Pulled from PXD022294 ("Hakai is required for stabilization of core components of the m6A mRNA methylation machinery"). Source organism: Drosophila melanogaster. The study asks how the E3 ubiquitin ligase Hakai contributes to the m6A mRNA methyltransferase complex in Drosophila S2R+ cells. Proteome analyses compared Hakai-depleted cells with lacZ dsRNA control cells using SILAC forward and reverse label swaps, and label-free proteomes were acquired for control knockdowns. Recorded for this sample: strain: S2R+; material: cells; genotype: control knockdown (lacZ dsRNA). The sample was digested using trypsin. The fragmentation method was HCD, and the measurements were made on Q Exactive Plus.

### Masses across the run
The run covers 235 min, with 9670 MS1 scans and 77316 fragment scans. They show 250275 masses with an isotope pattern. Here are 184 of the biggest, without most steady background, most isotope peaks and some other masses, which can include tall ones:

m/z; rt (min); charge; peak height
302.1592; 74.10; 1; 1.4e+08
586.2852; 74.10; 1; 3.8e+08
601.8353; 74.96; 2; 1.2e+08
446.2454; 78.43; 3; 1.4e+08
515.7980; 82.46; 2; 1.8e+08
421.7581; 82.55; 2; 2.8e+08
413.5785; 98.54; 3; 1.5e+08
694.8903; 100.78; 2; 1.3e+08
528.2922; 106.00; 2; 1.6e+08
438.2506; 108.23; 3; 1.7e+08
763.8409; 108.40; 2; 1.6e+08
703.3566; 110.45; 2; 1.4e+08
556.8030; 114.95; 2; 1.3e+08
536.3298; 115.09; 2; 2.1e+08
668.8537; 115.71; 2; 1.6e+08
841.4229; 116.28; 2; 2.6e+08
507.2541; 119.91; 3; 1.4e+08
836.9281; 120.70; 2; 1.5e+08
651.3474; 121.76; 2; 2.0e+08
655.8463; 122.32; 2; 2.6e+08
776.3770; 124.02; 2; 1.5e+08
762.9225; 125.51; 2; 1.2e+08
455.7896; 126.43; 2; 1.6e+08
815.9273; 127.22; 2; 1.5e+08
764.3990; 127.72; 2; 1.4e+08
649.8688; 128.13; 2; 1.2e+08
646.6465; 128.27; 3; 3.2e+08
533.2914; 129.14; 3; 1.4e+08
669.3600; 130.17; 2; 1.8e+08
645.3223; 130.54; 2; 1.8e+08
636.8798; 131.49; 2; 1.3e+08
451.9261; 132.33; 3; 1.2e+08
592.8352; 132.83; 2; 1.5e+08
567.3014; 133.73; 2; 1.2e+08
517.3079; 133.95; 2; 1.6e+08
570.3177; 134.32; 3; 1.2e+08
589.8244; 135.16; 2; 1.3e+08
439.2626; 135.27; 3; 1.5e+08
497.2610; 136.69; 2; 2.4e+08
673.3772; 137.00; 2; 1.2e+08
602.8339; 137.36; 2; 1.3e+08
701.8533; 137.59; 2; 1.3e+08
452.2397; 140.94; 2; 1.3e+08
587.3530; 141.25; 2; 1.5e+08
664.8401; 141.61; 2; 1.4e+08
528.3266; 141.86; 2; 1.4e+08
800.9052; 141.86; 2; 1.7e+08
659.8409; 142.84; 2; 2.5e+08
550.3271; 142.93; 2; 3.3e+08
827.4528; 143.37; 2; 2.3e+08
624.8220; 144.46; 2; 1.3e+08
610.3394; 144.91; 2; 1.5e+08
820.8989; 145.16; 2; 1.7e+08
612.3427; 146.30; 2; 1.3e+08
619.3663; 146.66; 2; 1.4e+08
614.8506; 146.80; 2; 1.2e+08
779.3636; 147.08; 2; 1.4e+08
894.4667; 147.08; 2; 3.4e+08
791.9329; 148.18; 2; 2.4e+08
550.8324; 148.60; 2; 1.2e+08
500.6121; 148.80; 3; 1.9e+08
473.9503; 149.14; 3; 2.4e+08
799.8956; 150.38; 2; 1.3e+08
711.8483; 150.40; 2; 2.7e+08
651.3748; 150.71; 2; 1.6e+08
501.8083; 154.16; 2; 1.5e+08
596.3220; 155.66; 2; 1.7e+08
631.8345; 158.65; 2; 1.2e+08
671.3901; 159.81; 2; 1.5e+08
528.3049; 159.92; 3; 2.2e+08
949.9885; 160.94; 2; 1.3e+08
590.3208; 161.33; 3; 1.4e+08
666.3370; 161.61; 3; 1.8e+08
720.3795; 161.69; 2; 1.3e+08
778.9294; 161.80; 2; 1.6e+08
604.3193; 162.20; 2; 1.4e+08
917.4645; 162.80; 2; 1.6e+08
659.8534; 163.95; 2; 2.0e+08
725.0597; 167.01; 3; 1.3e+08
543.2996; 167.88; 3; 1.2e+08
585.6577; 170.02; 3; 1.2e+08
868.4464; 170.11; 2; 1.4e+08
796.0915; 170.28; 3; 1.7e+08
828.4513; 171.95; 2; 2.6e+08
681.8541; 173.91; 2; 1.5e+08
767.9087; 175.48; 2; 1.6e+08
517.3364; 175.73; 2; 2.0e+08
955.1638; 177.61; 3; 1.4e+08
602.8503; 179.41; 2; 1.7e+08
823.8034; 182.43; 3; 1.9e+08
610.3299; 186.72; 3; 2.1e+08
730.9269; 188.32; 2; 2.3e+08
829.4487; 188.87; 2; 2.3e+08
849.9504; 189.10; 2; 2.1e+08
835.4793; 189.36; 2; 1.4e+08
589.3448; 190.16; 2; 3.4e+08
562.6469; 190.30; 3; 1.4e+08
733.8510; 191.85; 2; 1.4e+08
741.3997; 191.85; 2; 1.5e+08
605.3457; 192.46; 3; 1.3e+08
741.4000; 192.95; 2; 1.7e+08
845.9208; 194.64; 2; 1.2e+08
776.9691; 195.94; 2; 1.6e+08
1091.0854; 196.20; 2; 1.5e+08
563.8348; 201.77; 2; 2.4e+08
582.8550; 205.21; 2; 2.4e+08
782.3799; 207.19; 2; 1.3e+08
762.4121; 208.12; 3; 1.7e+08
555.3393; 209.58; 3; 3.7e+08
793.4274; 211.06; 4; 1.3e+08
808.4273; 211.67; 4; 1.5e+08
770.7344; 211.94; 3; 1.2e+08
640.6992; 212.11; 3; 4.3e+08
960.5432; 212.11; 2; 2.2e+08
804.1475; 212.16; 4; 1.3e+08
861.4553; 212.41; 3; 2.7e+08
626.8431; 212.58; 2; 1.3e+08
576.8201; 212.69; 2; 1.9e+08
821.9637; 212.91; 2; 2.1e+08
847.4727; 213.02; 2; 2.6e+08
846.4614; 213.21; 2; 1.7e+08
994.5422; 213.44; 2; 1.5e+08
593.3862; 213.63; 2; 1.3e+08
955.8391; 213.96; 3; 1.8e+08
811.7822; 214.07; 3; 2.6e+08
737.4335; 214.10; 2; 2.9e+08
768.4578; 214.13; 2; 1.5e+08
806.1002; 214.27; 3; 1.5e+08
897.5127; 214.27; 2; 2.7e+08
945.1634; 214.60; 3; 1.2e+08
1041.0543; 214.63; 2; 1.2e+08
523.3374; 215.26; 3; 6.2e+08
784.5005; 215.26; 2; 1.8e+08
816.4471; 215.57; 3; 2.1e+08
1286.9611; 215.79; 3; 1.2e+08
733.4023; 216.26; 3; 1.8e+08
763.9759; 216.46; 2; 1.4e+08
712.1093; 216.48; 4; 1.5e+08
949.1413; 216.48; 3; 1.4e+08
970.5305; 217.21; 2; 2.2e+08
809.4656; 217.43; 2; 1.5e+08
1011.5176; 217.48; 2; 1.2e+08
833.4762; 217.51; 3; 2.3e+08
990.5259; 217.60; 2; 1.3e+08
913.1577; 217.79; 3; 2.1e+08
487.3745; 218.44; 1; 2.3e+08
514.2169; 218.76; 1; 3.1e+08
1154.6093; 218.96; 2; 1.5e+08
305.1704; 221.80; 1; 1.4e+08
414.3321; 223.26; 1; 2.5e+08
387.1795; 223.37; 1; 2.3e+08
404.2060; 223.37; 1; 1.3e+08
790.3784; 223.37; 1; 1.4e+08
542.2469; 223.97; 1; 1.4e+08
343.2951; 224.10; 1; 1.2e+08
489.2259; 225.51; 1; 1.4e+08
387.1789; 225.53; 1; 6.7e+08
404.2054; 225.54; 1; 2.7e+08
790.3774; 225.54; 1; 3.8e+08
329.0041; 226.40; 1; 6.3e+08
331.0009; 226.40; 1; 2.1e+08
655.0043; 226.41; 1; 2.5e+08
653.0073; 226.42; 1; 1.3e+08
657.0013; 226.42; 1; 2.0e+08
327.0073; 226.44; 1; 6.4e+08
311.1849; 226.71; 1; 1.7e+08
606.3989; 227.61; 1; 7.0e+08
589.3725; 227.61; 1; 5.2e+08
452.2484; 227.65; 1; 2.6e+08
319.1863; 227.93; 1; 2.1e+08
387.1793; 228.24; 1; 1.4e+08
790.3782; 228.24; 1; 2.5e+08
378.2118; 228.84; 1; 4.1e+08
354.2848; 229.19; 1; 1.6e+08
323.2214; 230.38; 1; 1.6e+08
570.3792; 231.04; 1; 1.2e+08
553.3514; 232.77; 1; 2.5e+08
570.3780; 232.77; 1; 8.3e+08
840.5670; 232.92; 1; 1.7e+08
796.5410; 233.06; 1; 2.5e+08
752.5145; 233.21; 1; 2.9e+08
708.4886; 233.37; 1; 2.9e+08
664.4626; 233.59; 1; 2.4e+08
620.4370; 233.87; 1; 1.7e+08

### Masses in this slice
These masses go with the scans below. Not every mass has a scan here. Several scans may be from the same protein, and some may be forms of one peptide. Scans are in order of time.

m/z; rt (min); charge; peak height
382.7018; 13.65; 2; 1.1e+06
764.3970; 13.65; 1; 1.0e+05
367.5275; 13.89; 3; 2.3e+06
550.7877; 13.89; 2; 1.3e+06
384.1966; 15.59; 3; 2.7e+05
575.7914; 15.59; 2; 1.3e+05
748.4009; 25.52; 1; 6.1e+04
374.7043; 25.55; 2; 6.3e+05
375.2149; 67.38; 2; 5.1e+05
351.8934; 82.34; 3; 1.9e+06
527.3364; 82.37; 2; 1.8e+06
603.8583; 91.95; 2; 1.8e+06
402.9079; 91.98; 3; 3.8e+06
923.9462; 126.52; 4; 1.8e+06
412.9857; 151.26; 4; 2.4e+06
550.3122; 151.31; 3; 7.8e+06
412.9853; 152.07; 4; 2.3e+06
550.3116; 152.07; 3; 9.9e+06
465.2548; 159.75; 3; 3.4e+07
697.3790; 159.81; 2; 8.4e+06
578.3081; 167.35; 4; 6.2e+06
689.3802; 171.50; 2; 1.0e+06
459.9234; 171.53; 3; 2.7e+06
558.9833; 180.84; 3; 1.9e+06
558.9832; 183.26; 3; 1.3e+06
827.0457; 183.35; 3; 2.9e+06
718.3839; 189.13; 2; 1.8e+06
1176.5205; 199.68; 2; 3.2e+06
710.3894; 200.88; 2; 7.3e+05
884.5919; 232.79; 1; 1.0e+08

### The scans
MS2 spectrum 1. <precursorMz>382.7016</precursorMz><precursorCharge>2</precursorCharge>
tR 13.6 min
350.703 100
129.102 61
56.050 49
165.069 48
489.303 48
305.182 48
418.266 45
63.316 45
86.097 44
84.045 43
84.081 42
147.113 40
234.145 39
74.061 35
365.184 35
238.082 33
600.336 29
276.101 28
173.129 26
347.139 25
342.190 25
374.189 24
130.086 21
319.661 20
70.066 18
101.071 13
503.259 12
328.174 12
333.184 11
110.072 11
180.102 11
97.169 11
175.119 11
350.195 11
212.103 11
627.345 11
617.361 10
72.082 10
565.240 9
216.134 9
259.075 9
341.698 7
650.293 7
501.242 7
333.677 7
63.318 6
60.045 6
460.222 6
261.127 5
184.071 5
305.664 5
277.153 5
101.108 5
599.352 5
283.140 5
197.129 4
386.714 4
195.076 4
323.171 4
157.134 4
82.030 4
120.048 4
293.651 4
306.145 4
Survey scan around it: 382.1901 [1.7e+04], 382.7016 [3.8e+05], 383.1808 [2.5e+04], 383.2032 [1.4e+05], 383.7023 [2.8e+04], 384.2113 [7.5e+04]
Matched peaks: 147.113 y1; 234.145 y2; 305.182 y3; 418.266 y4; 489.303 y5; 617.361 y6; 276.101 b2; 347.139 b3; 460.222 b4; 129.102 y1-H2O; 130.086 y1-NH3; 216.134 y2-H2O; 599.352 y6-H2O; 600.336 y6-NH3; 212.103 b2-CH4SO; 259.075 b2-NH3; 283.140 b3-CH4SO; 120.048 a1; 350.703 parent-CH4SO^2; 374.189 parent-NH3^2; 60.045 immonium S; 84.045 immonium Q-NH3; 84.081 immonium K-NH3; 86.097 immonium L/I; 101.071 immonium Q; 101.108 immonium K
Candidate: M(ox)QAIASK, probability 99%
Protein: Eukaryotic translation initiation factor 4G1, isoform B (eIF4G1, A8DZ29)

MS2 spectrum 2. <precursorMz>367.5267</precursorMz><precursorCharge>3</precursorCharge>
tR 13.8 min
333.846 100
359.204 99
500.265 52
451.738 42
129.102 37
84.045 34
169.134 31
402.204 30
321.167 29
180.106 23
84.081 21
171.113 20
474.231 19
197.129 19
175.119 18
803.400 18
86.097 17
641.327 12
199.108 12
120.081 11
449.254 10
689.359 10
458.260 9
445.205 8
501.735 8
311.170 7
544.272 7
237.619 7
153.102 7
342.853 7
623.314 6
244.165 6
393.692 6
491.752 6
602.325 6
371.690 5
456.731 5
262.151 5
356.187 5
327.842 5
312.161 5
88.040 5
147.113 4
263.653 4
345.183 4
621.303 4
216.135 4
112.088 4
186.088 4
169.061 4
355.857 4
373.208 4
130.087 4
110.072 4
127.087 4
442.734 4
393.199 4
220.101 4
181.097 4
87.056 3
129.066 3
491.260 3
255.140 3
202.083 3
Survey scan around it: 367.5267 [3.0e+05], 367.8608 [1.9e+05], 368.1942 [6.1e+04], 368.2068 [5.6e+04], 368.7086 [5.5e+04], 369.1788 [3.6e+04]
Matched peaks: 175.119 y1; 262.151 y2; 359.204 y3; 180.106 y3^2; 474.231 y4; 237.619 y4^2; 602.325 y5; 689.359 y6; 345.183 y6^2; 803.400 y7; 402.204 y7^2; 451.738 y8^2; 500.265 y9^2; 333.846 y9^3; 199.108 b2; 371.690 b7^2; 393.199 y7-H2O^2; 393.692 y7-NH3^2; 442.734 y8-H2O^2; 491.260 y9-H2O^2; 491.752 y9-NH3^2; 181.097 b2-H2O; 171.113 a2; 169.134 int PV-CO; 197.129 int PV; 202.083 int NS; 216.135 int SK; 311.170 int PVN; 445.205 int NSKD; 641.327 int PVNSKD; 84.081 immonium K-NH3; 87.056 immonium N; 88.040 immonium D; 112.088 immonium R-NH3
Candidate: TPVNSKDPSR, probability 99%
Protein: Eukaryotic translation initiation factor 4G1, isoform B (eIF4G1, A8DZ29)

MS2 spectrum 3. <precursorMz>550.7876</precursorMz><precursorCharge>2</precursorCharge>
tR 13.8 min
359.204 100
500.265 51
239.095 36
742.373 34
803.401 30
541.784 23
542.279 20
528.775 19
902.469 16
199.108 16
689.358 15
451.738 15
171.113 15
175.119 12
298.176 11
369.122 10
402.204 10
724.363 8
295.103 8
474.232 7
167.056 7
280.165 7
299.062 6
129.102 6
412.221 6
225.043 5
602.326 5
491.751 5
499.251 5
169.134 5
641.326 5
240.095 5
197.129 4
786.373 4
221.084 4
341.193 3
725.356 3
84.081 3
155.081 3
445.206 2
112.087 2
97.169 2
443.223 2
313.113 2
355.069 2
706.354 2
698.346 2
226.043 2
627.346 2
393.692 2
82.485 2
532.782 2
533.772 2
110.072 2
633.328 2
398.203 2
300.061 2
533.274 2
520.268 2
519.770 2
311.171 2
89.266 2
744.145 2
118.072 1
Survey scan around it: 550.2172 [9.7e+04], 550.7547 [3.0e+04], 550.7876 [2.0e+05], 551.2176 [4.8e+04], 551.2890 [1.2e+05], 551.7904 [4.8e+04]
The same neutral mass as scan 2, at another charge and at about the same time. The peaks in common include scan 2's y3, y4, y5, y6, y7, y7^2, y8^2 and y9^2.
Matched peaks: 175.119 y1; 359.204 y3; 474.232 y4; 602.326 y5; 689.358 y6; 803.401 y7; 402.204 y7^2; 902.469 y8; 451.738 y8^2; 500.265 y9^2; 199.108 b2; 298.176 b3; 412.221 b4; 499.251 b5; 627.346 b6; 742.373 b7; 341.193 y3-H2O; 786.373 y7-NH3; 393.692 y7-NH3^2; 443.223 y8-NH3^2; 491.751 y9-NH3^2; 280.165 b3-H2O; 724.363 b7-H2O; 171.113 a2; 541.784 parent-H2O^2; 542.279 parent-NH3^2; 169.134 int PV-CO; 197.129 int PV; 311.171 int PVN; 398.203 int PVNS; 445.206 int NSKD; 641.326 int PVNSKD; 84.081 immonium K-NH3; 112.087 immonium R-NH3
Candidate: TPVNSKDPSR, probability 99%
Protein: Eukaryotic translation initiation factor 4G1, isoform B (eIF4G1, A8DZ29)

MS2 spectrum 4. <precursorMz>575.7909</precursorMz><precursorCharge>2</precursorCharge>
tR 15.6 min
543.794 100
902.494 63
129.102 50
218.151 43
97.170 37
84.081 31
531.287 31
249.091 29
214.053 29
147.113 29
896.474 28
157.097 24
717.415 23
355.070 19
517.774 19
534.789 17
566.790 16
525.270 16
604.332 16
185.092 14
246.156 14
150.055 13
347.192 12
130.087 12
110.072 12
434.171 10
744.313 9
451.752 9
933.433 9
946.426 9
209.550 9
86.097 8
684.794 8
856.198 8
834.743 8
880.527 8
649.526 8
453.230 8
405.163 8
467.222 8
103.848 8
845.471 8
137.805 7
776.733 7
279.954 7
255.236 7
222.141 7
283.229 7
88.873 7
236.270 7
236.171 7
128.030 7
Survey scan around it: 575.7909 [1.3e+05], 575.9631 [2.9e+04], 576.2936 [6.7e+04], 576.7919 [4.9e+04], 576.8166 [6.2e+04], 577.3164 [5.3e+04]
Matched peaks: 147.113 y1; 218.151 y2; 347.192 y3; 604.332 y5; 717.415 y6; 845.471 y7; 902.494 y8; 451.752 y8^2; 525.270 y9^2; 249.091 b2; 434.171 b4; 933.433 b8; 467.222 b8^2; 129.102 y1-H2O; 130.087 y1-NH3; 185.092 b2-CH4SO; 543.794 parent-CH4SO^2; 566.790 parent-H2O^2; 84.081 immonium K-NH3; 86.097 immonium L/I
Candidate: TM(ox)GQIEKEAK, probability 99%
Protein: Eukaryotic translation initiation factor 4G1, isoform B (eIF4G1, A8DZ29)

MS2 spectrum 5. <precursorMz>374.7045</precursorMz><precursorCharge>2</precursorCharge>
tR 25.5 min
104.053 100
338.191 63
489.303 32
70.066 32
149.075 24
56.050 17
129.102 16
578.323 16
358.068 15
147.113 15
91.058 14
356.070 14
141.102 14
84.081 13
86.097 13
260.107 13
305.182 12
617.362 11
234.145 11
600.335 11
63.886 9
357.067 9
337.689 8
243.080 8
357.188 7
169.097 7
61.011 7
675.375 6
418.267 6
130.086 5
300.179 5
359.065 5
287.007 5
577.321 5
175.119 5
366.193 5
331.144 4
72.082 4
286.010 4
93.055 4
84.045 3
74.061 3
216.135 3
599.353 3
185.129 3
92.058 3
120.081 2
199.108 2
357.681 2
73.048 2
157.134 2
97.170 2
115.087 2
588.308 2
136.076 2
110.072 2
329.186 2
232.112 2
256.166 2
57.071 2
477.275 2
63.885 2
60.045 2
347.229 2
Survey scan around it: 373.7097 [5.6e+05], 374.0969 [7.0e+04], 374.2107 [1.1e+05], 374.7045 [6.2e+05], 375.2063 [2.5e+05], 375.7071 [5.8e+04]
Compared with scan 1, the neutral mass is about 15.99 Da lighter. Shared peaks include scan 1's y1, y2, y3, y4, y5 and y6. Moved by the same mass: scan 1's b2 to 260.107, b3 to 331.144.
Matched peaks: 147.113 y1; 234.145 y2; 305.182 y3; 418.267 y4; 489.303 y5; 617.362 y6; 260.107 b2; 331.144 b3; 129.102 y1-H2O; 130.086 y1-NH3; 216.135 y2-H2O; 599.353 y6-H2O; 600.335 y6-NH3; 300.179 y6-H2O^2; 243.080 b2-NH3; 232.112 a2; 366.193 parent-NH3^2; 157.134 int AI-CO; 185.129 int AI; 256.166 int AIA; 60.045 immonium S; 84.045 immonium Q-NH3; 84.081 immonium K-NH3; 86.097 immonium L/I; 104.053 immonium M
Candidate: MQAIASK, probability 99%
Protein: Eukaryotic translation initiation factor 4G1, isoform B (eIF4G1, A8DZ29)

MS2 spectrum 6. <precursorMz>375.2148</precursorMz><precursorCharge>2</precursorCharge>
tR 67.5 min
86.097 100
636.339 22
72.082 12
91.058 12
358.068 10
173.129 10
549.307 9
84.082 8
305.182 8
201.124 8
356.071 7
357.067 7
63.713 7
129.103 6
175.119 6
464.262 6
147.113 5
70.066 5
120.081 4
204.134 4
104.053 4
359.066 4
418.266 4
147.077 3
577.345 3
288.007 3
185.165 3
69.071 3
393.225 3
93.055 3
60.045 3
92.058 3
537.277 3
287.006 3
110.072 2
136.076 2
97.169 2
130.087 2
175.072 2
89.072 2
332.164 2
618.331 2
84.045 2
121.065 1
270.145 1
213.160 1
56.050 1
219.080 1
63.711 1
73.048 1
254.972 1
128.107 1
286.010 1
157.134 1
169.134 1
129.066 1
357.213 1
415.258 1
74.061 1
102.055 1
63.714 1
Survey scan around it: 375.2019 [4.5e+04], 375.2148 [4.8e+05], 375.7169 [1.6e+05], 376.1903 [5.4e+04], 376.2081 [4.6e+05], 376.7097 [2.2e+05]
Matched peaks: 147.113 y1; 204.134 y2; 305.182 y3; 418.266 y4; 549.307 y5; 636.339 y6; 201.124 b2; 332.164 b3; 129.103 y1-H2O; 130.087 y1-NH3; 618.331 y6-H2O; 173.129 a2; 219.080 int SM; 60.045 immonium S; 74.061 immonium T; 84.082 immonium K-NH3; 86.097 immonium L/I; 104.053 immonium M
Candidate: ISMLTGK, probability 99%
Protein: Eukaryotic translation initiation factor 4G1, isoform B (eIF4G1, A8DZ29)

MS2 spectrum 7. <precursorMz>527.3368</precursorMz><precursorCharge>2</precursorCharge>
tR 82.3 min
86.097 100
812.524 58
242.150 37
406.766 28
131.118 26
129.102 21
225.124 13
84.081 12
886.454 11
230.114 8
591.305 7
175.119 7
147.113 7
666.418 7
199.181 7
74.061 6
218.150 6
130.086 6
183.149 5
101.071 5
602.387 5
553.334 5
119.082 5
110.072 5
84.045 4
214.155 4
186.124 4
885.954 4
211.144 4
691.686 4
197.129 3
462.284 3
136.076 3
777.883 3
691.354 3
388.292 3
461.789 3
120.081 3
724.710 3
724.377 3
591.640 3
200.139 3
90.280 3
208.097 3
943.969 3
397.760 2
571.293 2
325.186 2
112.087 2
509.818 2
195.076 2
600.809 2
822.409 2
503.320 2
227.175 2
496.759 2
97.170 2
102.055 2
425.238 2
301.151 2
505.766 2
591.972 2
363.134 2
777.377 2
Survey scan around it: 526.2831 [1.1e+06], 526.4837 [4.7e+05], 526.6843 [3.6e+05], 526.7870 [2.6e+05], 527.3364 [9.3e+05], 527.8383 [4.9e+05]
Matched peaks: 147.113 y1; 388.292 y3; 503.320 y4; 602.387 y5; 812.524 y7; 406.766 y7^2; 242.150 b2; 129.102 y1-H2O; 130.086 y1-NH3; 397.760 y7-H2O^2; 461.789 y8-H2O^2; 462.284 y8-NH3^2; 225.124 b2-NH3; 214.155 a2; 183.149 int PI-CO; 211.144 int PI; 425.238 int PIVD; 553.334 int PIVDK; 666.418 int PIVDKI; 84.045 immonium Q-NH3; 84.081 immonium K-NH3; 86.097 immonium L/I; 101.071 immonium Q
Candidate: LQPIVDKIK, probability 98%
Protein: Eukaryotic translation initiation factor 4G1, isoform B (eIF4G1, A8DZ29)

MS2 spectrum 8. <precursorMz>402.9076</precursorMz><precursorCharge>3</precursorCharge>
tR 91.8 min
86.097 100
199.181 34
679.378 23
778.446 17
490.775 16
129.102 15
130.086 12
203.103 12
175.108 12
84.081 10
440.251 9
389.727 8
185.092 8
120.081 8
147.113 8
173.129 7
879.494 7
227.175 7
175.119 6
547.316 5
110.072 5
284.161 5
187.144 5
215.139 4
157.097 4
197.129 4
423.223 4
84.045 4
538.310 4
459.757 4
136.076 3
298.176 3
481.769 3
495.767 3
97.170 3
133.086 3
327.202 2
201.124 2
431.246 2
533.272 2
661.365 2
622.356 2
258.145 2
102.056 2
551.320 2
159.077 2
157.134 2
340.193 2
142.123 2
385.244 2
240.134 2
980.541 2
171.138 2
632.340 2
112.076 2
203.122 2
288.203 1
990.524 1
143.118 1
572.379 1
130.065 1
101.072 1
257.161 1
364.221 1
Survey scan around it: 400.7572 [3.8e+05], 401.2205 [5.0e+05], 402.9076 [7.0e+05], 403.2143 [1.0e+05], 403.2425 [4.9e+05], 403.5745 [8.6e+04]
Matched peaks: 147.113 y1; 423.223 y3; 551.320 y4; 622.356 y5; 679.378 y6; 340.193 y6^2; 778.446 y7; 389.727 y7^2; 879.494 y8; 440.251 y8^2; 980.541 y9; 490.775 y9^2; 547.316 y10^2; 227.175 b2; 129.102 y1-H2O; 130.086 y1-NH3; 258.145 y2-H2O; 661.365 y6-H2O; 431.246 y8-H2O^2; 481.769 y9-H2O^2; 538.310 y10-H2O^2; 199.181 a2; 157.097 int VG; 173.129 int TV-CO; 175.108 int TT-CO; 185.092 int TT-H2O; 187.144 int LT-CO; 197.129 int LT-H2O; 201.124 int TV; 203.103 int TT; 215.139 int LT; 257.161 int GAK; 84.045 immonium E-H2O; 84.081 immonium K-NH3; 86.097 immonium L/I; 102.056 immonium E; 120.081 immonium F
Candidate: LLTTVGAKFEK, probability 99%
Protein: Eukaryotic translation initiation factor 4G1, isoform B (eIF4G1, A8DZ29)

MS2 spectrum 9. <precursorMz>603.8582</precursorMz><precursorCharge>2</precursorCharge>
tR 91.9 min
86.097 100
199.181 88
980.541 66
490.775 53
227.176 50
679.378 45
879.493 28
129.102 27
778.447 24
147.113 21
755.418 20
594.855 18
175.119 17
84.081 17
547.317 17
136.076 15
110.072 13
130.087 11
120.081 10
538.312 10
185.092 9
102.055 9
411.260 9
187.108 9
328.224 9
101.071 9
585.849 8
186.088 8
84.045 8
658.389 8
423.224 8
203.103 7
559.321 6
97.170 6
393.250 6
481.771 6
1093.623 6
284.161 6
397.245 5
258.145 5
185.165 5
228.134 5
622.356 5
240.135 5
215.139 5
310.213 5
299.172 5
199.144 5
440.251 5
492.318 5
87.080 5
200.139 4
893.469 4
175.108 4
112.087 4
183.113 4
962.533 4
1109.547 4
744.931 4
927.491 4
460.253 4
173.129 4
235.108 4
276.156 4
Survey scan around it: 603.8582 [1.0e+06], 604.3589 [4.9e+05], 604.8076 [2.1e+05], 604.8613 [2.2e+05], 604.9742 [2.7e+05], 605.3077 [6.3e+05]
Same neutral mass as scan 8, at another charge and at about the same time. The peaks in common include that scan's y5, y6, y7, y8, y8^2, y9, y9^2 and y10^2.
Matched peaks: 147.113 y1; 276.156 y2; 423.224 y3; 622.356 y5; 679.378 y6; 778.447 y7; 879.493 y8; 440.251 y8^2; 980.541 y9; 490.775 y9^2; 1093.623 y10; 547.317 y10^2; 227.176 b2; 328.224 b3; 129.102 y1-H2O; 130.087 y1-NH3; 258.145 y2-H2O; 962.533 y9-H2O; 481.771 y9-H2O^2; 538.312 y10-H2O^2; 310.213 b3-H2O; 411.260 b4-H2O; 199.181 a2; 594.855 parent-H2O^2; 175.108 int TT-CO; 185.092 int TT-H2O; 200.139 int AK; 203.103 int TT; 215.139 int LT; 228.134 int VGA; 84.045 immonium E-H2O; 84.081 immonium K-NH3; 86.097 immonium L/I; 102.055 immonium E; 120.081 immonium F
Candidate: LLTTVGAKFEK, probability 99%
Protein: Eukaryotic translation initiation factor 4G1, isoform B (eIF4G1, A8DZ29)

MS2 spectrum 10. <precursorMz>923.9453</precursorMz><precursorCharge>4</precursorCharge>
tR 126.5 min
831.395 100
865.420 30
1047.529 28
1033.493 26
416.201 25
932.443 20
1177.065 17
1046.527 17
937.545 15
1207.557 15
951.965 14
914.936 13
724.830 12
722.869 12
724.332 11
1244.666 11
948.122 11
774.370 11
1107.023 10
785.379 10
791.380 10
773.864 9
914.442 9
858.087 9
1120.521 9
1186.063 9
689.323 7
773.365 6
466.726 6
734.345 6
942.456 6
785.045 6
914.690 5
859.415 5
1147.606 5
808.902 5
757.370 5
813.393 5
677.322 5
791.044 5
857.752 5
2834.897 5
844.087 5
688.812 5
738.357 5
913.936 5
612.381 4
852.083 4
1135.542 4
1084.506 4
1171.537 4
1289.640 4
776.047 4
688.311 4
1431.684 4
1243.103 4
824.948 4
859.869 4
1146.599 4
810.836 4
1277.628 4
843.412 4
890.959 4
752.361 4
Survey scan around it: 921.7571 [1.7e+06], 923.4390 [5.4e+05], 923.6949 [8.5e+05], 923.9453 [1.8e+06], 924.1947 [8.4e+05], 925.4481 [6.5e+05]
Matched peaks: 677.322 y8; 734.345 y9; 831.395 y10; 416.201 y10^2; 932.443 y11; 466.726 y11^2; 1033.493 y12; 1120.521 y13; 1207.557 y14; 813.393 y18^2; 752.361 b13^2; 808.902 b14^2; 951.965 b17^2; 1107.023 b19^2; 738.357 b19^3; 1135.542 b20^2; 757.370 b20^3; 1186.063 b21^2; 791.044 b21^3; 857.752 b23^3; 914.442 y11-H2O; 843.412 b15-H2O^2; 1177.065 b21-H2O^2; 791.380 b21^3+i; 858.087 b23^3+i
Candidate: TM(ox)GQIEKEAKNEQLSAQYFGTLSSTTPGGSQGGSGK via the M+2 peak, probability 90%
Protein: Eukaryotic translation initiation factor 4G1, isoform B (eIF4G1, A8DZ29)

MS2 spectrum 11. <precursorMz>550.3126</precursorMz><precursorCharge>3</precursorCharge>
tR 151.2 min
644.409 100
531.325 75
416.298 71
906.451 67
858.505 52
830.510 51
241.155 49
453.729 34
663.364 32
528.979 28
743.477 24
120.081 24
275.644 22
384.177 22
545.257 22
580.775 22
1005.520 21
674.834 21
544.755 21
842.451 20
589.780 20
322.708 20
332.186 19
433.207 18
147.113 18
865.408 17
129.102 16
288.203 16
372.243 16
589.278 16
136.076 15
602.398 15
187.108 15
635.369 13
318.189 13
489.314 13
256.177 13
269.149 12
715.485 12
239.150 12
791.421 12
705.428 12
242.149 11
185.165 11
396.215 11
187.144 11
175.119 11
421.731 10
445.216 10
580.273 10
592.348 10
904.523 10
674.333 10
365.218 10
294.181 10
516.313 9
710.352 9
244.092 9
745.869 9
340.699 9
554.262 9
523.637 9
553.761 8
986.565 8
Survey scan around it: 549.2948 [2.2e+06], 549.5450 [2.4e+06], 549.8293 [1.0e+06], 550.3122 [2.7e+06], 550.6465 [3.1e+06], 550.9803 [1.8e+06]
Matched peaks: 147.113 y1; 416.298 y3; 531.325 y4; 644.409 y5; 322.708 y5^2; 743.477 y6; 372.243 y6^2; 858.505 y7; 986.565 y8; 256.177 b2; 275.644 b4^2; 663.364 b5; 332.186 b5^2; 791.421 b6; 396.215 b6^2; 906.451 b7; 453.729 b7^2; 1005.520 b8; 129.102 y1-H2O; 239.150 b2-NH3; 842.451 b7-CH4SO; 445.216 b7-NH3^2; 635.369 a5; 528.979 parent-CH4SO^3; 242.149 int LQ; 244.092 int QD; 120.081 immonium F
Candidate: VRFM(ox)LQDVIDLRK, probability 99%
Protein: Eukaryotic translation initiation factor 4G1, isoform B (eIF4G1, A8DZ29)

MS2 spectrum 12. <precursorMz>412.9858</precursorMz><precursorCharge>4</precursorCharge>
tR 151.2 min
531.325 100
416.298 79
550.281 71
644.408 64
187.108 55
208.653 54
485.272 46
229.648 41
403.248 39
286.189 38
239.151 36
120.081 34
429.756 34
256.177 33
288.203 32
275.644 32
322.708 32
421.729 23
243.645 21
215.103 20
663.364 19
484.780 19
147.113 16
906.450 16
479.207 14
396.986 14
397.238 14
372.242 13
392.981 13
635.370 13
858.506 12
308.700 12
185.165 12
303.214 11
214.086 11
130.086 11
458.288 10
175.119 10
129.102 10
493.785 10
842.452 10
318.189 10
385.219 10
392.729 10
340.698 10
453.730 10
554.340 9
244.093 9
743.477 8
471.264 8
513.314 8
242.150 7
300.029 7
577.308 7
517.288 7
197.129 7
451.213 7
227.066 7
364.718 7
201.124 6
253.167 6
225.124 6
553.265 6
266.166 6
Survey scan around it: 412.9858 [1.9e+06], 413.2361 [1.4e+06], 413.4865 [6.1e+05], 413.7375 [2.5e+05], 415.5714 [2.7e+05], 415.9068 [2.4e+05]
The same neutral mass as scan 11, in a different charge state and at about the same time. Shared peaks include scan 11's y1, y3, y4, y5, y5^2, y6, y6^2 and y7.
Matched peaks: 147.113 y1; 303.214 y2; 416.298 y3; 208.653 y3^2; 531.325 y4; 266.166 y4^2; 644.408 y5; 322.708 y5^2; 743.477 y6; 372.242 y6^2; 858.506 y7; 429.756 y7^2; 493.785 y8^2; 517.288 y12^3; 256.177 b2; 403.248 b3; 550.281 b4; 275.644 b4^2; 663.364 b5; 906.450 b7; 453.730 b7^2; 129.102 y1-H2O; 130.086 y1-NH3; 286.189 y2-NH3; 513.314 y4-H2O; 484.780 y8-H2O^2; 485.272 y8-NH3^2; 239.151 b2-NH3; 120.081 b2-NH3^2; 842.452 b7-CH4SO; 635.370 a5; 396.986 parent-CH4SO^4; 187.108 int DV-CO; 215.103 int DV; 242.150 int LQ; 244.093 int QD; 385.219 int DLR; 451.213 int RFM(ox); 397.238 parent-CH4SO^4+i
Candidate: VRFM(ox)LQDVIDLRK, probability 99%
Protein: Eukaryotic translation initiation factor 4G1, isoform B (eIF4G1, A8DZ29)

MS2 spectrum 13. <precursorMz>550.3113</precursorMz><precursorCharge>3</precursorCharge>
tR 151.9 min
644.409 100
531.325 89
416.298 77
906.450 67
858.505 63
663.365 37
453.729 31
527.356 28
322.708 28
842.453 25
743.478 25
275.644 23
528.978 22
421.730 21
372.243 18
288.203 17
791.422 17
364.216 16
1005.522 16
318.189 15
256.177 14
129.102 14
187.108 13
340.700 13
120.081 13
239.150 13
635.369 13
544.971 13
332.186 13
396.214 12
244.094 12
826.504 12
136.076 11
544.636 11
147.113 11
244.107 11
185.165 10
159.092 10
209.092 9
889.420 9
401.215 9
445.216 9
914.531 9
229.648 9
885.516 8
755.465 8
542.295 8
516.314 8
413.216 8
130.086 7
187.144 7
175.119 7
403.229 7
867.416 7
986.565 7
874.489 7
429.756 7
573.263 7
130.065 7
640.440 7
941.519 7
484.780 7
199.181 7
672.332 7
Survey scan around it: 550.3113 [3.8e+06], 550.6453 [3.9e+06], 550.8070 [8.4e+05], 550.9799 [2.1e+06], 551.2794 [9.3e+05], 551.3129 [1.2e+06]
Same neutral mass as scan 12, in a different charge state. Recurring here: that scan's y3, y4, y5, y5^2, y6, y6^2, y7 and y7^2.
Matched peaks: 147.113 y1; 416.298 y3; 531.325 y4; 644.409 y5; 322.708 y5^2; 743.478 y6; 372.243 y6^2; 858.505 y7; 429.756 y7^2; 986.565 y8; 256.177 b2; 275.644 b4^2; 663.365 b5; 332.186 b5^2; 791.422 b6; 396.214 b6^2; 906.450 b7; 453.729 b7^2; 1005.522 b8; 129.102 y1-H2O; 130.086 y1-NH3; 484.780 y8-H2O^2; 239.150 b2-NH3; 842.453 b7-CH4SO; 889.420 b7-NH3; 445.216 b7-NH3^2; 941.519 b8-CH4SO; 635.369 a5; 528.978 parent-CH4SO^3; 544.636 parent-NH3^3; 244.094 int QD; 120.081 immonium F; 544.971 parent-NH3^3+i
Candidate: VRFM(ox)LQDVIDLRK, probability 99%
Protein: Eukaryotic translation initiation factor 4G1, isoform B (eIF4G1, A8DZ29)

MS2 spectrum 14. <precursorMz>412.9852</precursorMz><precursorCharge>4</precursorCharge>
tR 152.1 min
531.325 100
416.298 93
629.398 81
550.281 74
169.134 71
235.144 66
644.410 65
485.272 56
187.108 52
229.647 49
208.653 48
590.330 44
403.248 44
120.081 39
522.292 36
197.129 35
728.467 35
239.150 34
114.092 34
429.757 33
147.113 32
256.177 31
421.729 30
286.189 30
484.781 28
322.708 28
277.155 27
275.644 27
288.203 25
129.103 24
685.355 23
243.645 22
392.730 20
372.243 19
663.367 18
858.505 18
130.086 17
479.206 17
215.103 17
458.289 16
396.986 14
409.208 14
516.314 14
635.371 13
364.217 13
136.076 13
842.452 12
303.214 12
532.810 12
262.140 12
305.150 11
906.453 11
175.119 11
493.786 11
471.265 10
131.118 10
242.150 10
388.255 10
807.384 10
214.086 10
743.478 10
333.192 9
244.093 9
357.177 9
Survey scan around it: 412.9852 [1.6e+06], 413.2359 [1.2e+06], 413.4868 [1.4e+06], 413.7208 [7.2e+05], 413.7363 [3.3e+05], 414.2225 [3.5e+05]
Same neutral mass as scan 13, in a different charge state and at about the same time. Shared peaks include that scan's y3, y4, y5, y5^2, y6, y6^2, y7 and y7^2.
Matched peaks: 147.113 y1; 303.214 y2; 416.298 y3; 208.653 y3^2; 531.325 y4; 644.410 y5; 322.708 y5^2; 743.478 y6; 372.243 y6^2; 858.505 y7; 429.757 y7^2; 493.786 y8^2; 256.177 b2; 403.248 b3; 550.281 b4; 275.644 b4^2; 663.367 b5; 906.453 b7; 129.103 y1-H2O; 130.086 y1-NH3; 286.189 y2-NH3; 484.781 y8-H2O^2; 485.272 y8-NH3^2; 239.150 b2-NH3; 120.081 b2-NH3^2; 842.452 b7-CH4SO; 635.371 a5; 396.986 parent-CH4SO^4; 187.108 int DV-CO; 215.103 int DV; 242.150 int LQ; 244.093 int QD; 357.177 int LQD
Candidate: VRFM(ox)LQDVIDLRK, probability 99%
Protein: Eukaryotic translation initiation factor 4G1, isoform B (eIF4G1, A8DZ29)

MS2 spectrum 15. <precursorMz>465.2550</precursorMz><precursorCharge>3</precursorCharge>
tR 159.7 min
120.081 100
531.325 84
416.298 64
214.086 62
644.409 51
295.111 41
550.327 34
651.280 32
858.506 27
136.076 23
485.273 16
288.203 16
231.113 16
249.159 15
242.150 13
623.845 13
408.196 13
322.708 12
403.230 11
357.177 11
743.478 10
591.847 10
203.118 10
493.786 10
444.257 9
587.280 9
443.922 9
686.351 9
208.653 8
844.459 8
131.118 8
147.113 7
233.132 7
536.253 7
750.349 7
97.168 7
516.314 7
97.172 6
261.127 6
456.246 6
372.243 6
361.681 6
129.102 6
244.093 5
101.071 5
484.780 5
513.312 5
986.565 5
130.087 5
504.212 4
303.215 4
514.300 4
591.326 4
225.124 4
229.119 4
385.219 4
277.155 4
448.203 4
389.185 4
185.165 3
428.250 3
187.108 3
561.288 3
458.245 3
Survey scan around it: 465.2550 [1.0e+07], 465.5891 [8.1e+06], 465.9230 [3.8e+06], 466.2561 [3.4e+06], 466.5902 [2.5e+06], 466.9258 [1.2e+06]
Against scan 14, the neutral mass is about 255.17 Da lighter. Recurring here: that scan's y3^2, y4, y5, y5^2, y6, y6^2, y7 and y8^2. Moved by the same mass: that scan's b4 to 295.111 (b2 here), b5 to 408.196 (b3 here), b7 to 651.280 (b5 here).
Matched peaks: 147.113 y1; 303.215 y2; 416.298 y3; 208.653 y3^2; 531.325 y4; 644.409 y5; 322.708 y5^2; 743.478 y6; 372.243 y6^2; 858.506 y7; 986.565 y8; 493.786 y8^2; 550.327 y9^2; 623.845 y10^2; 295.111 b2; 408.196 b3; 536.253 b4; 651.280 b5; 750.349 b6; 129.102 y1-H2O; 130.087 y1-NH3; 513.312 y4-H2O; 514.300 y4-NH3; 484.780 y8-H2O^2; 485.273 y8-NH3^2; 591.847 y10-CH4SO^2; 231.113 b2-CH4SO; 587.280 b5-CH4SO; 686.351 b6-CH4SO; 443.922 parent-CH4SO^3; 229.119 int ID; 233.132 int M(ox)L-CO; 242.150 int LQ; 244.093 int QD; 261.127 int M(ox)L; 357.177 int LQD; 385.219 int DLR; 389.185 int M(ox)LQ; 456.246 int LQDV; 504.212 int M(ox)LQD; 101.071 immonium Q; 120.081 immonium F; 444.257 parent-CH4SO^3+i
Candidate: FM(ox)LQDVIDLRK, probability 99%
Protein: Eukaryotic translation initiation factor 4G1, isoform B (eIF4G1, A8DZ29)

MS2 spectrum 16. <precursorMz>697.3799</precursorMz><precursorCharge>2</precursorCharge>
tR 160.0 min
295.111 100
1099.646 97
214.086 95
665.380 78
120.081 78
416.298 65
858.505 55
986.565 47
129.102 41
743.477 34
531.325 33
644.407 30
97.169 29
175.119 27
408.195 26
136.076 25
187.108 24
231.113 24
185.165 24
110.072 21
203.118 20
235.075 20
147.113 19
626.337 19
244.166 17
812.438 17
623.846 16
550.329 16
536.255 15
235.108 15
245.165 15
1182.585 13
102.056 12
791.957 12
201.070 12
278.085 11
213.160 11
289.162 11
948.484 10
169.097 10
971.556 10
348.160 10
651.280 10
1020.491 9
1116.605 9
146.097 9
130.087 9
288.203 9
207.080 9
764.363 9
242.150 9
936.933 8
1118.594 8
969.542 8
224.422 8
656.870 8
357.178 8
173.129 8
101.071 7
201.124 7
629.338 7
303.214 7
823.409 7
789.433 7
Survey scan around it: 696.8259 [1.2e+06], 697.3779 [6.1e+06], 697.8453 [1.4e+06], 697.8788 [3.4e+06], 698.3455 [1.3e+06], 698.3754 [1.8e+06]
Same neutral mass as scan 15, at another charge and at about the same time. The peaks in common include that scan's y3, y4, y5, y6, y7, y8, y9^2 and y10^2.
Matched peaks: 147.113 y1; 303.214 y2; 416.298 y3; 531.325 y4; 644.407 y5; 743.477 y6; 858.505 y7; 986.565 y8; 1099.646 y9; 550.329 y9^2; 623.846 y10^2; 295.111 b2; 408.195 b3; 536.255 b4; 651.280 b5; 129.102 y1-H2O; 130.087 y1-NH3; 969.542 y8-NH3; 231.113 b2-CH4SO; 665.380 parent-CH4SO^2; 185.165 int VI-CO; 213.160 int VI; 242.150 int LQ; 357.178 int LQD; 101.071 immonium Q; 120.081 immonium F
Candidate: FM(ox)LQDVIDLRK, probability 99%
Protein: Eukaryotic translation initiation factor 4G1, isoform B (eIF4G1, A8DZ29)

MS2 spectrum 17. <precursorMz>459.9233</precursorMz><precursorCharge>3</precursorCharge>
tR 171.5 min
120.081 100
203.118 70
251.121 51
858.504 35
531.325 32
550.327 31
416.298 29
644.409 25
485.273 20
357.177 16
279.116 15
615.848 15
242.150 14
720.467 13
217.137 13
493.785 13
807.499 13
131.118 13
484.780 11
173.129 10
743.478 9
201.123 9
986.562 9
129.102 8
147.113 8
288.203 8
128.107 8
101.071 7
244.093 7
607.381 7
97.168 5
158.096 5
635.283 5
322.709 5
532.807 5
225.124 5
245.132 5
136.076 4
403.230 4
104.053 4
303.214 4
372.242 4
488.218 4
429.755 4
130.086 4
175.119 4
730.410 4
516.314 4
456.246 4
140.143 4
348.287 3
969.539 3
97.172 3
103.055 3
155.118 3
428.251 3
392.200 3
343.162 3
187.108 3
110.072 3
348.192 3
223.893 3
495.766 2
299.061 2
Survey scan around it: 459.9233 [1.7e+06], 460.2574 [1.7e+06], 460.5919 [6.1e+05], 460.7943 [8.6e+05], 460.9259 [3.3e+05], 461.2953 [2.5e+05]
Compared with scan 15, this peptide measures about 16.00 Da lighter. Recurring here: scan 15's y5, y5^2, y6, y6^2, y7, y8, y8^2 and y9^2. Moved by the same mass, divided by the ion's charge: that scan's b2 to 279.116, b3 to 392.200, b5 to 635.283, y10^2 to 615.848.
Matched peaks: 147.113 y1; 303.214 y2; 416.298 y3; 531.325 y4; 644.409 y5; 322.709 y5^2; 743.478 y6; 372.242 y6^2; 858.504 y7; 429.755 y7^2; 986.562 y8; 493.785 y8^2; 550.327 y9^2; 615.848 y10^2; 279.116 b2; 392.200 b3; 635.283 b5; 129.102 y1-H2O; 130.086 y1-NH3; 969.539 y8-NH3; 484.780 y8-H2O^2; 485.273 y8-NH3^2; 251.121 a2; 217.137 int ML-CO; 242.150 int LQ; 244.093 int QD; 245.132 int ML; 343.162 int QDV; 357.177 int LQD; 456.246 int LQDV; 488.218 int MLQD; 101.071 immonium Q; 104.053 immonium M; 120.081 immonium F
Candidate: FMLQDVIDLRK, probability 99%
Protein: Eukaryotic translation initiation factor 4G1, isoform B (eIF4G1, A8DZ29)

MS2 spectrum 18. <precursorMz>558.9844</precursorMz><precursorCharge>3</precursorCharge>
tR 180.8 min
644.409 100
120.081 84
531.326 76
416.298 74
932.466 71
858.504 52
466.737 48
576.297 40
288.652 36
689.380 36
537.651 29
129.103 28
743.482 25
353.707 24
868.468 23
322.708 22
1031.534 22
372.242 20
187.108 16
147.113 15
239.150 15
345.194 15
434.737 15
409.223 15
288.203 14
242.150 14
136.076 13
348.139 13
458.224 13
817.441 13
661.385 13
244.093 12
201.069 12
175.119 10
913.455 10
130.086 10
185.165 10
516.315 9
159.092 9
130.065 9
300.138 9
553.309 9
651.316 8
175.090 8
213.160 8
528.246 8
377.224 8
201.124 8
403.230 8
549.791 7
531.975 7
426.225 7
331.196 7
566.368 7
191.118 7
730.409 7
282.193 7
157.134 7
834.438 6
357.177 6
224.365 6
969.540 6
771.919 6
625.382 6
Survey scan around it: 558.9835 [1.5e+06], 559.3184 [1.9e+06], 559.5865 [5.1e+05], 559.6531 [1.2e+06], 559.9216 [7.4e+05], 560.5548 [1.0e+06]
Matched peaks: none made
Candidate: unknown

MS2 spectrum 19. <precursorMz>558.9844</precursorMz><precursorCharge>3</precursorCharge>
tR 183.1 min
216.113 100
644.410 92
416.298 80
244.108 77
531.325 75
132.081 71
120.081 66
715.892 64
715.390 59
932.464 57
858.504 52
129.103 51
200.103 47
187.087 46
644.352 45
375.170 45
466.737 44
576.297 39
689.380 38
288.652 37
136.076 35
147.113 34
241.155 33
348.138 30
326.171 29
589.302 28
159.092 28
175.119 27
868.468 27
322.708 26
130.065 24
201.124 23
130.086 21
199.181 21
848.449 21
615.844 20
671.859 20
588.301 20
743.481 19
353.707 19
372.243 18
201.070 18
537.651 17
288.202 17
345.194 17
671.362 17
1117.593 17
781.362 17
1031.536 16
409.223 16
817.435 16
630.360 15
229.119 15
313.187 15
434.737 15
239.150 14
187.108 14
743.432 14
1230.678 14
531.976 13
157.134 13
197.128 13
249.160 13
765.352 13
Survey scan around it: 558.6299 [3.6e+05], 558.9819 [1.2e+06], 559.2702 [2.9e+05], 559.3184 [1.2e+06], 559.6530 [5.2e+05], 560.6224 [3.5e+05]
Matched peaks: none made
Candidate: not identified

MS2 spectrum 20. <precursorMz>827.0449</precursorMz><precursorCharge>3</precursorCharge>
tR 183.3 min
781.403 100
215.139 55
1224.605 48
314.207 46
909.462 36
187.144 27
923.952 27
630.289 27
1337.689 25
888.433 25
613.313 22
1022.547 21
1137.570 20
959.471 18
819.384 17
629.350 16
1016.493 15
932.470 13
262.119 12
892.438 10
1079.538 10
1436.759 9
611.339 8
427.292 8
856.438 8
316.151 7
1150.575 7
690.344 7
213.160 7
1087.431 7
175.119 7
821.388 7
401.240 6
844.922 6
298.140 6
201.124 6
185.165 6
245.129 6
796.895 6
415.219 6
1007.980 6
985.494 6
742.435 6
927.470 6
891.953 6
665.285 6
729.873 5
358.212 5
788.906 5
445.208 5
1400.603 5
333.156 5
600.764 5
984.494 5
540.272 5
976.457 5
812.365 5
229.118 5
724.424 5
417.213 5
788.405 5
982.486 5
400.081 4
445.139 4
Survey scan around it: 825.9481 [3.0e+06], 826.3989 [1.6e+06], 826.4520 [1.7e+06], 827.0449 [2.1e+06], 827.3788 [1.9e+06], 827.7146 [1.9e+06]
Matched peaks: 690.344 y5; 819.384 y6; 932.470 y7; 1079.538 y8; 540.272 y8^2; 1150.575 y9; 796.895 y13^2; 982.486 y16^2; 445.139 b3; 1087.431 b9; 600.764 b10^2; 665.285 b11^2; 1400.603 b12
Candidate: C(nem)TDANEKAELEAFLEEEERK, probability 90%
Protein: Eukaryotic translation initiation factor 4G1, isoform B (eIF4G1, A8DZ29)

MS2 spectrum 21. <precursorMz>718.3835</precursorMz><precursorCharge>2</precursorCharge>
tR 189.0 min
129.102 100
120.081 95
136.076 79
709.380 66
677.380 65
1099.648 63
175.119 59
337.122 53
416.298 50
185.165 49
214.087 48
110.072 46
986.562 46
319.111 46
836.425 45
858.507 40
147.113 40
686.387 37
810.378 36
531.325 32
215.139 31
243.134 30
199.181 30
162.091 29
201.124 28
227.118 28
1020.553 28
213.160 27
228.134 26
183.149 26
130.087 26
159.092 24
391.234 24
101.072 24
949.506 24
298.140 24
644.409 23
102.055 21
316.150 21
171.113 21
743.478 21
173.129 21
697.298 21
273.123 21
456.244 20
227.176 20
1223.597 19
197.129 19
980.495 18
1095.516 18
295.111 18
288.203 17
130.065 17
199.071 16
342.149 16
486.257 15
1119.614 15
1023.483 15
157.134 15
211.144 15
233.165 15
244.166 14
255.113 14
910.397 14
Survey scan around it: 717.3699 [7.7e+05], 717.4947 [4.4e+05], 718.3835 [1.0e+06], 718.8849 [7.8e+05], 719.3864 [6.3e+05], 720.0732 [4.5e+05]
Relative to scan 16, this peptide measures about 42.01 Da heavier. Shared peaks include that scan's y1, y3, y4, y5, y6, y7, y8 and y9. Moved by the same mass: scan 16's b2 to 337.122.
Matched peaks: 147.113 y1; 416.298 y3; 531.325 y4; 644.409 y5; 743.478 y6; 858.507 y7; 986.562 y8; 1099.648 y9; 337.122 b2; 129.102 y1-H2O; 130.087 y1-NH3; 273.123 b2-CH4SO; 319.111 b2-H2O; 162.091 a1; 686.387 parent-CH4SO^2; 709.380 parent-H2O^2; 456.244 int LQDV; 101.072 immonium Q; 120.081 immonium F
Candidate: (ac)-FM(ox)LQDVIDLRK, probability 85%
Protein: Eukaryotic translation initiation factor 4G1, isoform B (eIF4G1, A8DZ29)

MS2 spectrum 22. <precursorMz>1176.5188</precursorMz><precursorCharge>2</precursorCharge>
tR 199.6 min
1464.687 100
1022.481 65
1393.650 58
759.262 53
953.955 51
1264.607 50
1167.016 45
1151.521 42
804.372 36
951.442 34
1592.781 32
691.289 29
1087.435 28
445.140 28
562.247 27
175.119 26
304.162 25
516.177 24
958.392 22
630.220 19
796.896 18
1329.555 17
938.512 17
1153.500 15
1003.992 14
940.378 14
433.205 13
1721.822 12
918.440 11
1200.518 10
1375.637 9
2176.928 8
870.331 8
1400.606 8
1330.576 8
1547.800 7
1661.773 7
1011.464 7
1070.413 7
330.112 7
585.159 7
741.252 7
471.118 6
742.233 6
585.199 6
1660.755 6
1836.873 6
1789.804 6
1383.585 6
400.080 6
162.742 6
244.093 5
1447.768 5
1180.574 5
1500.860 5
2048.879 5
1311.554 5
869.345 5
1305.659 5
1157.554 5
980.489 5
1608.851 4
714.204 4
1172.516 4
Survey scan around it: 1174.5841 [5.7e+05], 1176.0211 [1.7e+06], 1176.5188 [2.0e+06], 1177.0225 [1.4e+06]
Matched peaks: 175.119 y1; 304.162 y2; 433.205 y3; 562.247 y4; 691.289 y5; 804.372 y6; 951.442 y7; 1022.481 y8; 1151.521 y9; 1264.607 y10; 1393.650 y11; 1464.687 y12; 1592.781 y13; 796.896 y13^2; 1721.822 y14; 918.440 y15^2; 953.955 y16^2; 1011.464 y17^2; 330.112 b2; 445.140 b3; 516.177 b4; 630.220 b5; 759.262 b6; 958.392 b8; 1087.435 b9; 1200.518 b10; 1329.555 b11; 1400.606 b12; 1660.755 b14; 1789.804 b15; 2176.928 b18; 1375.637 y11-H2O; 741.252 b6-H2O; 742.233 b6-NH3; 869.345 b7-H2O; 870.331 b7-NH3; 940.378 b8-H2O; 1070.413 b9-NH3; 1311.554 b11-H2O; 1383.585 b12-NH3; 1167.016 parent-H2O^2; 244.093 int NE
Candidate: C(nem)TDANEKAELEAFLEEEER via the M+1 peak, probability 99%
Protein: Eukaryotic translation initiation factor 4G1, isoform B (eIF4G1, A8DZ29)

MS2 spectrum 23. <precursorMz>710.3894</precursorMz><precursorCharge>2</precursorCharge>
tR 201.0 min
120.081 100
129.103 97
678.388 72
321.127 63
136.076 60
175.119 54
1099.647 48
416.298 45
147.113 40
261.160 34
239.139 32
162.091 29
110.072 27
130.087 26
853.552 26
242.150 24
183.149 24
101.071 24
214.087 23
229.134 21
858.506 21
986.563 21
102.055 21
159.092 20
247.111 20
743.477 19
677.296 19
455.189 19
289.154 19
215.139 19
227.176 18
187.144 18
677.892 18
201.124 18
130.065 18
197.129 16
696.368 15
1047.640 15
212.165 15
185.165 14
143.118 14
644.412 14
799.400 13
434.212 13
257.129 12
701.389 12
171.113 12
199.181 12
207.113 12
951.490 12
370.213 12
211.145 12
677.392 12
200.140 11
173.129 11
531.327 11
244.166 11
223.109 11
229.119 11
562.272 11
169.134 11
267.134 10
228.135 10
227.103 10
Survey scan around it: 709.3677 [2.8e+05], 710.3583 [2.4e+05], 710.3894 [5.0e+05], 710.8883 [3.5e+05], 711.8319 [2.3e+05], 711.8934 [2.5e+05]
Relative to scan 16, the neutral mass is about 26.02 Da heavier. Shared peaks include scan 16's y1, y3, y4, y5, y6, y7, y8 and y9. Moved by the same mass: that scan's b2 to 321.127, b3 to 434.212, b4 to 562.272, b5 to 677.296.
Matched peaks: 147.113 y1; 416.298 y3; 531.327 y4; 644.412 y5; 743.477 y6; 858.506 y7; 986.563 y8; 1099.647 y9; 321.127 b2; 434.212 b3; 562.272 b4; 677.296 b5; 129.103 y1-H2O; 130.087 y1-NH3; 257.129 b2-CH4SO; 370.213 b3-CH4SO; 678.388 parent-CH4SO^2; 701.389 parent-H2O^2; 101.071 immonium Q; 120.081 immonium F
Candidate: (+26)-FM(ox)LQDVIDLRK, probability 90%
Protein: Eukaryotic translation initiation factor 4G1, isoform B (eIF4G1, A8DZ29)

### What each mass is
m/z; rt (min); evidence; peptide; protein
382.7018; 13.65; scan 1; M(ox)QAIASK; eIF4G1
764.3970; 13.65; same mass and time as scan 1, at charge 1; M(ox)QAIASK; eIF4G1
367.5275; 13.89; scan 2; TPVNSKDPSR; eIF4G1
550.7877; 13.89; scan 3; TPVNSKDPSR; eIF4G1
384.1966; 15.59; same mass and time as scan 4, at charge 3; TM(ox)GQIEKEAK; eIF4G1
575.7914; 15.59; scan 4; TM(ox)GQIEKEAK; eIF4G1
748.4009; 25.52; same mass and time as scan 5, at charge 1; MQAIASK; eIF4G1
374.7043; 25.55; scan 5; MQAIASK; eIF4G1
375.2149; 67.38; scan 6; ISMLTGK; eIF4G1
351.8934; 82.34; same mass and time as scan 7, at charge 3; LQPIVDKIK; eIF4G1
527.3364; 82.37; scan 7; LQPIVDKIK; eIF4G1
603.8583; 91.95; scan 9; LLTTVGAKFEK; eIF4G1
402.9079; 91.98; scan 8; LLTTVGAKFEK; eIF4G1
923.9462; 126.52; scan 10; TM(ox)GQIEKEAKNEQLSAQYFGTLSSTTPGGSQGGSGK via the M+2 peak; eIF4G1
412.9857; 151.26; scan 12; VRFM(ox)LQDVIDLRK; eIF4G1
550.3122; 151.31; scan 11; VRFM(ox)LQDVIDLRK; eIF4G1
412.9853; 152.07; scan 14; VRFM(ox)LQDVIDLRK; eIF4G1
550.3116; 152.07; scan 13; VRFM(ox)LQDVIDLRK; eIF4G1
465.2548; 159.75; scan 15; FM(ox)LQDVIDLRK; eIF4G1
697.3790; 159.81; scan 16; FM(ox)LQDVIDLRK; eIF4G1
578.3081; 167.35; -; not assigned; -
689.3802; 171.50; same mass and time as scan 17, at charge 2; FMLQDVIDLRK; eIF4G1
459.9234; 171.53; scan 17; FMLQDVIDLRK; eIF4G1
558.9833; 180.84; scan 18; not assigned; -
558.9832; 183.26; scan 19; not assigned; -
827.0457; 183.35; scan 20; C(nem)TDANEKAELEAFLEEEERK; eIF4G1
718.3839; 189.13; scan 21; (ac)-FM(ox)LQDVIDLRK; eIF4G1
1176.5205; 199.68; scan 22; C(nem)TDANEKAELEAFLEEEER via the M+1 peak; eIF4G1
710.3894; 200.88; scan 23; (+26)-FM(ox)LQDVIDLRK; eIF4G1
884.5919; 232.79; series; likely a PEG-type polymer or detergent, one of a series with steps of C2H4O; -

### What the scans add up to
- Scans 1, 2, 3, 4, 5, 6, 7, 8, 9, 10, 11, 12, 13, 14, 15, 16, 17, 20, 21, 22 and 23: 11 peptides of Eukaryotic translation initiation factor 4G1, isoform B (eIF4G1, A8DZ29). These scans cover residues 1112-1120, 1122-1141, 1159-1165, 1189-1209, 1220-1226, 1238-1250 and 1263-1298 of its 1919 residues.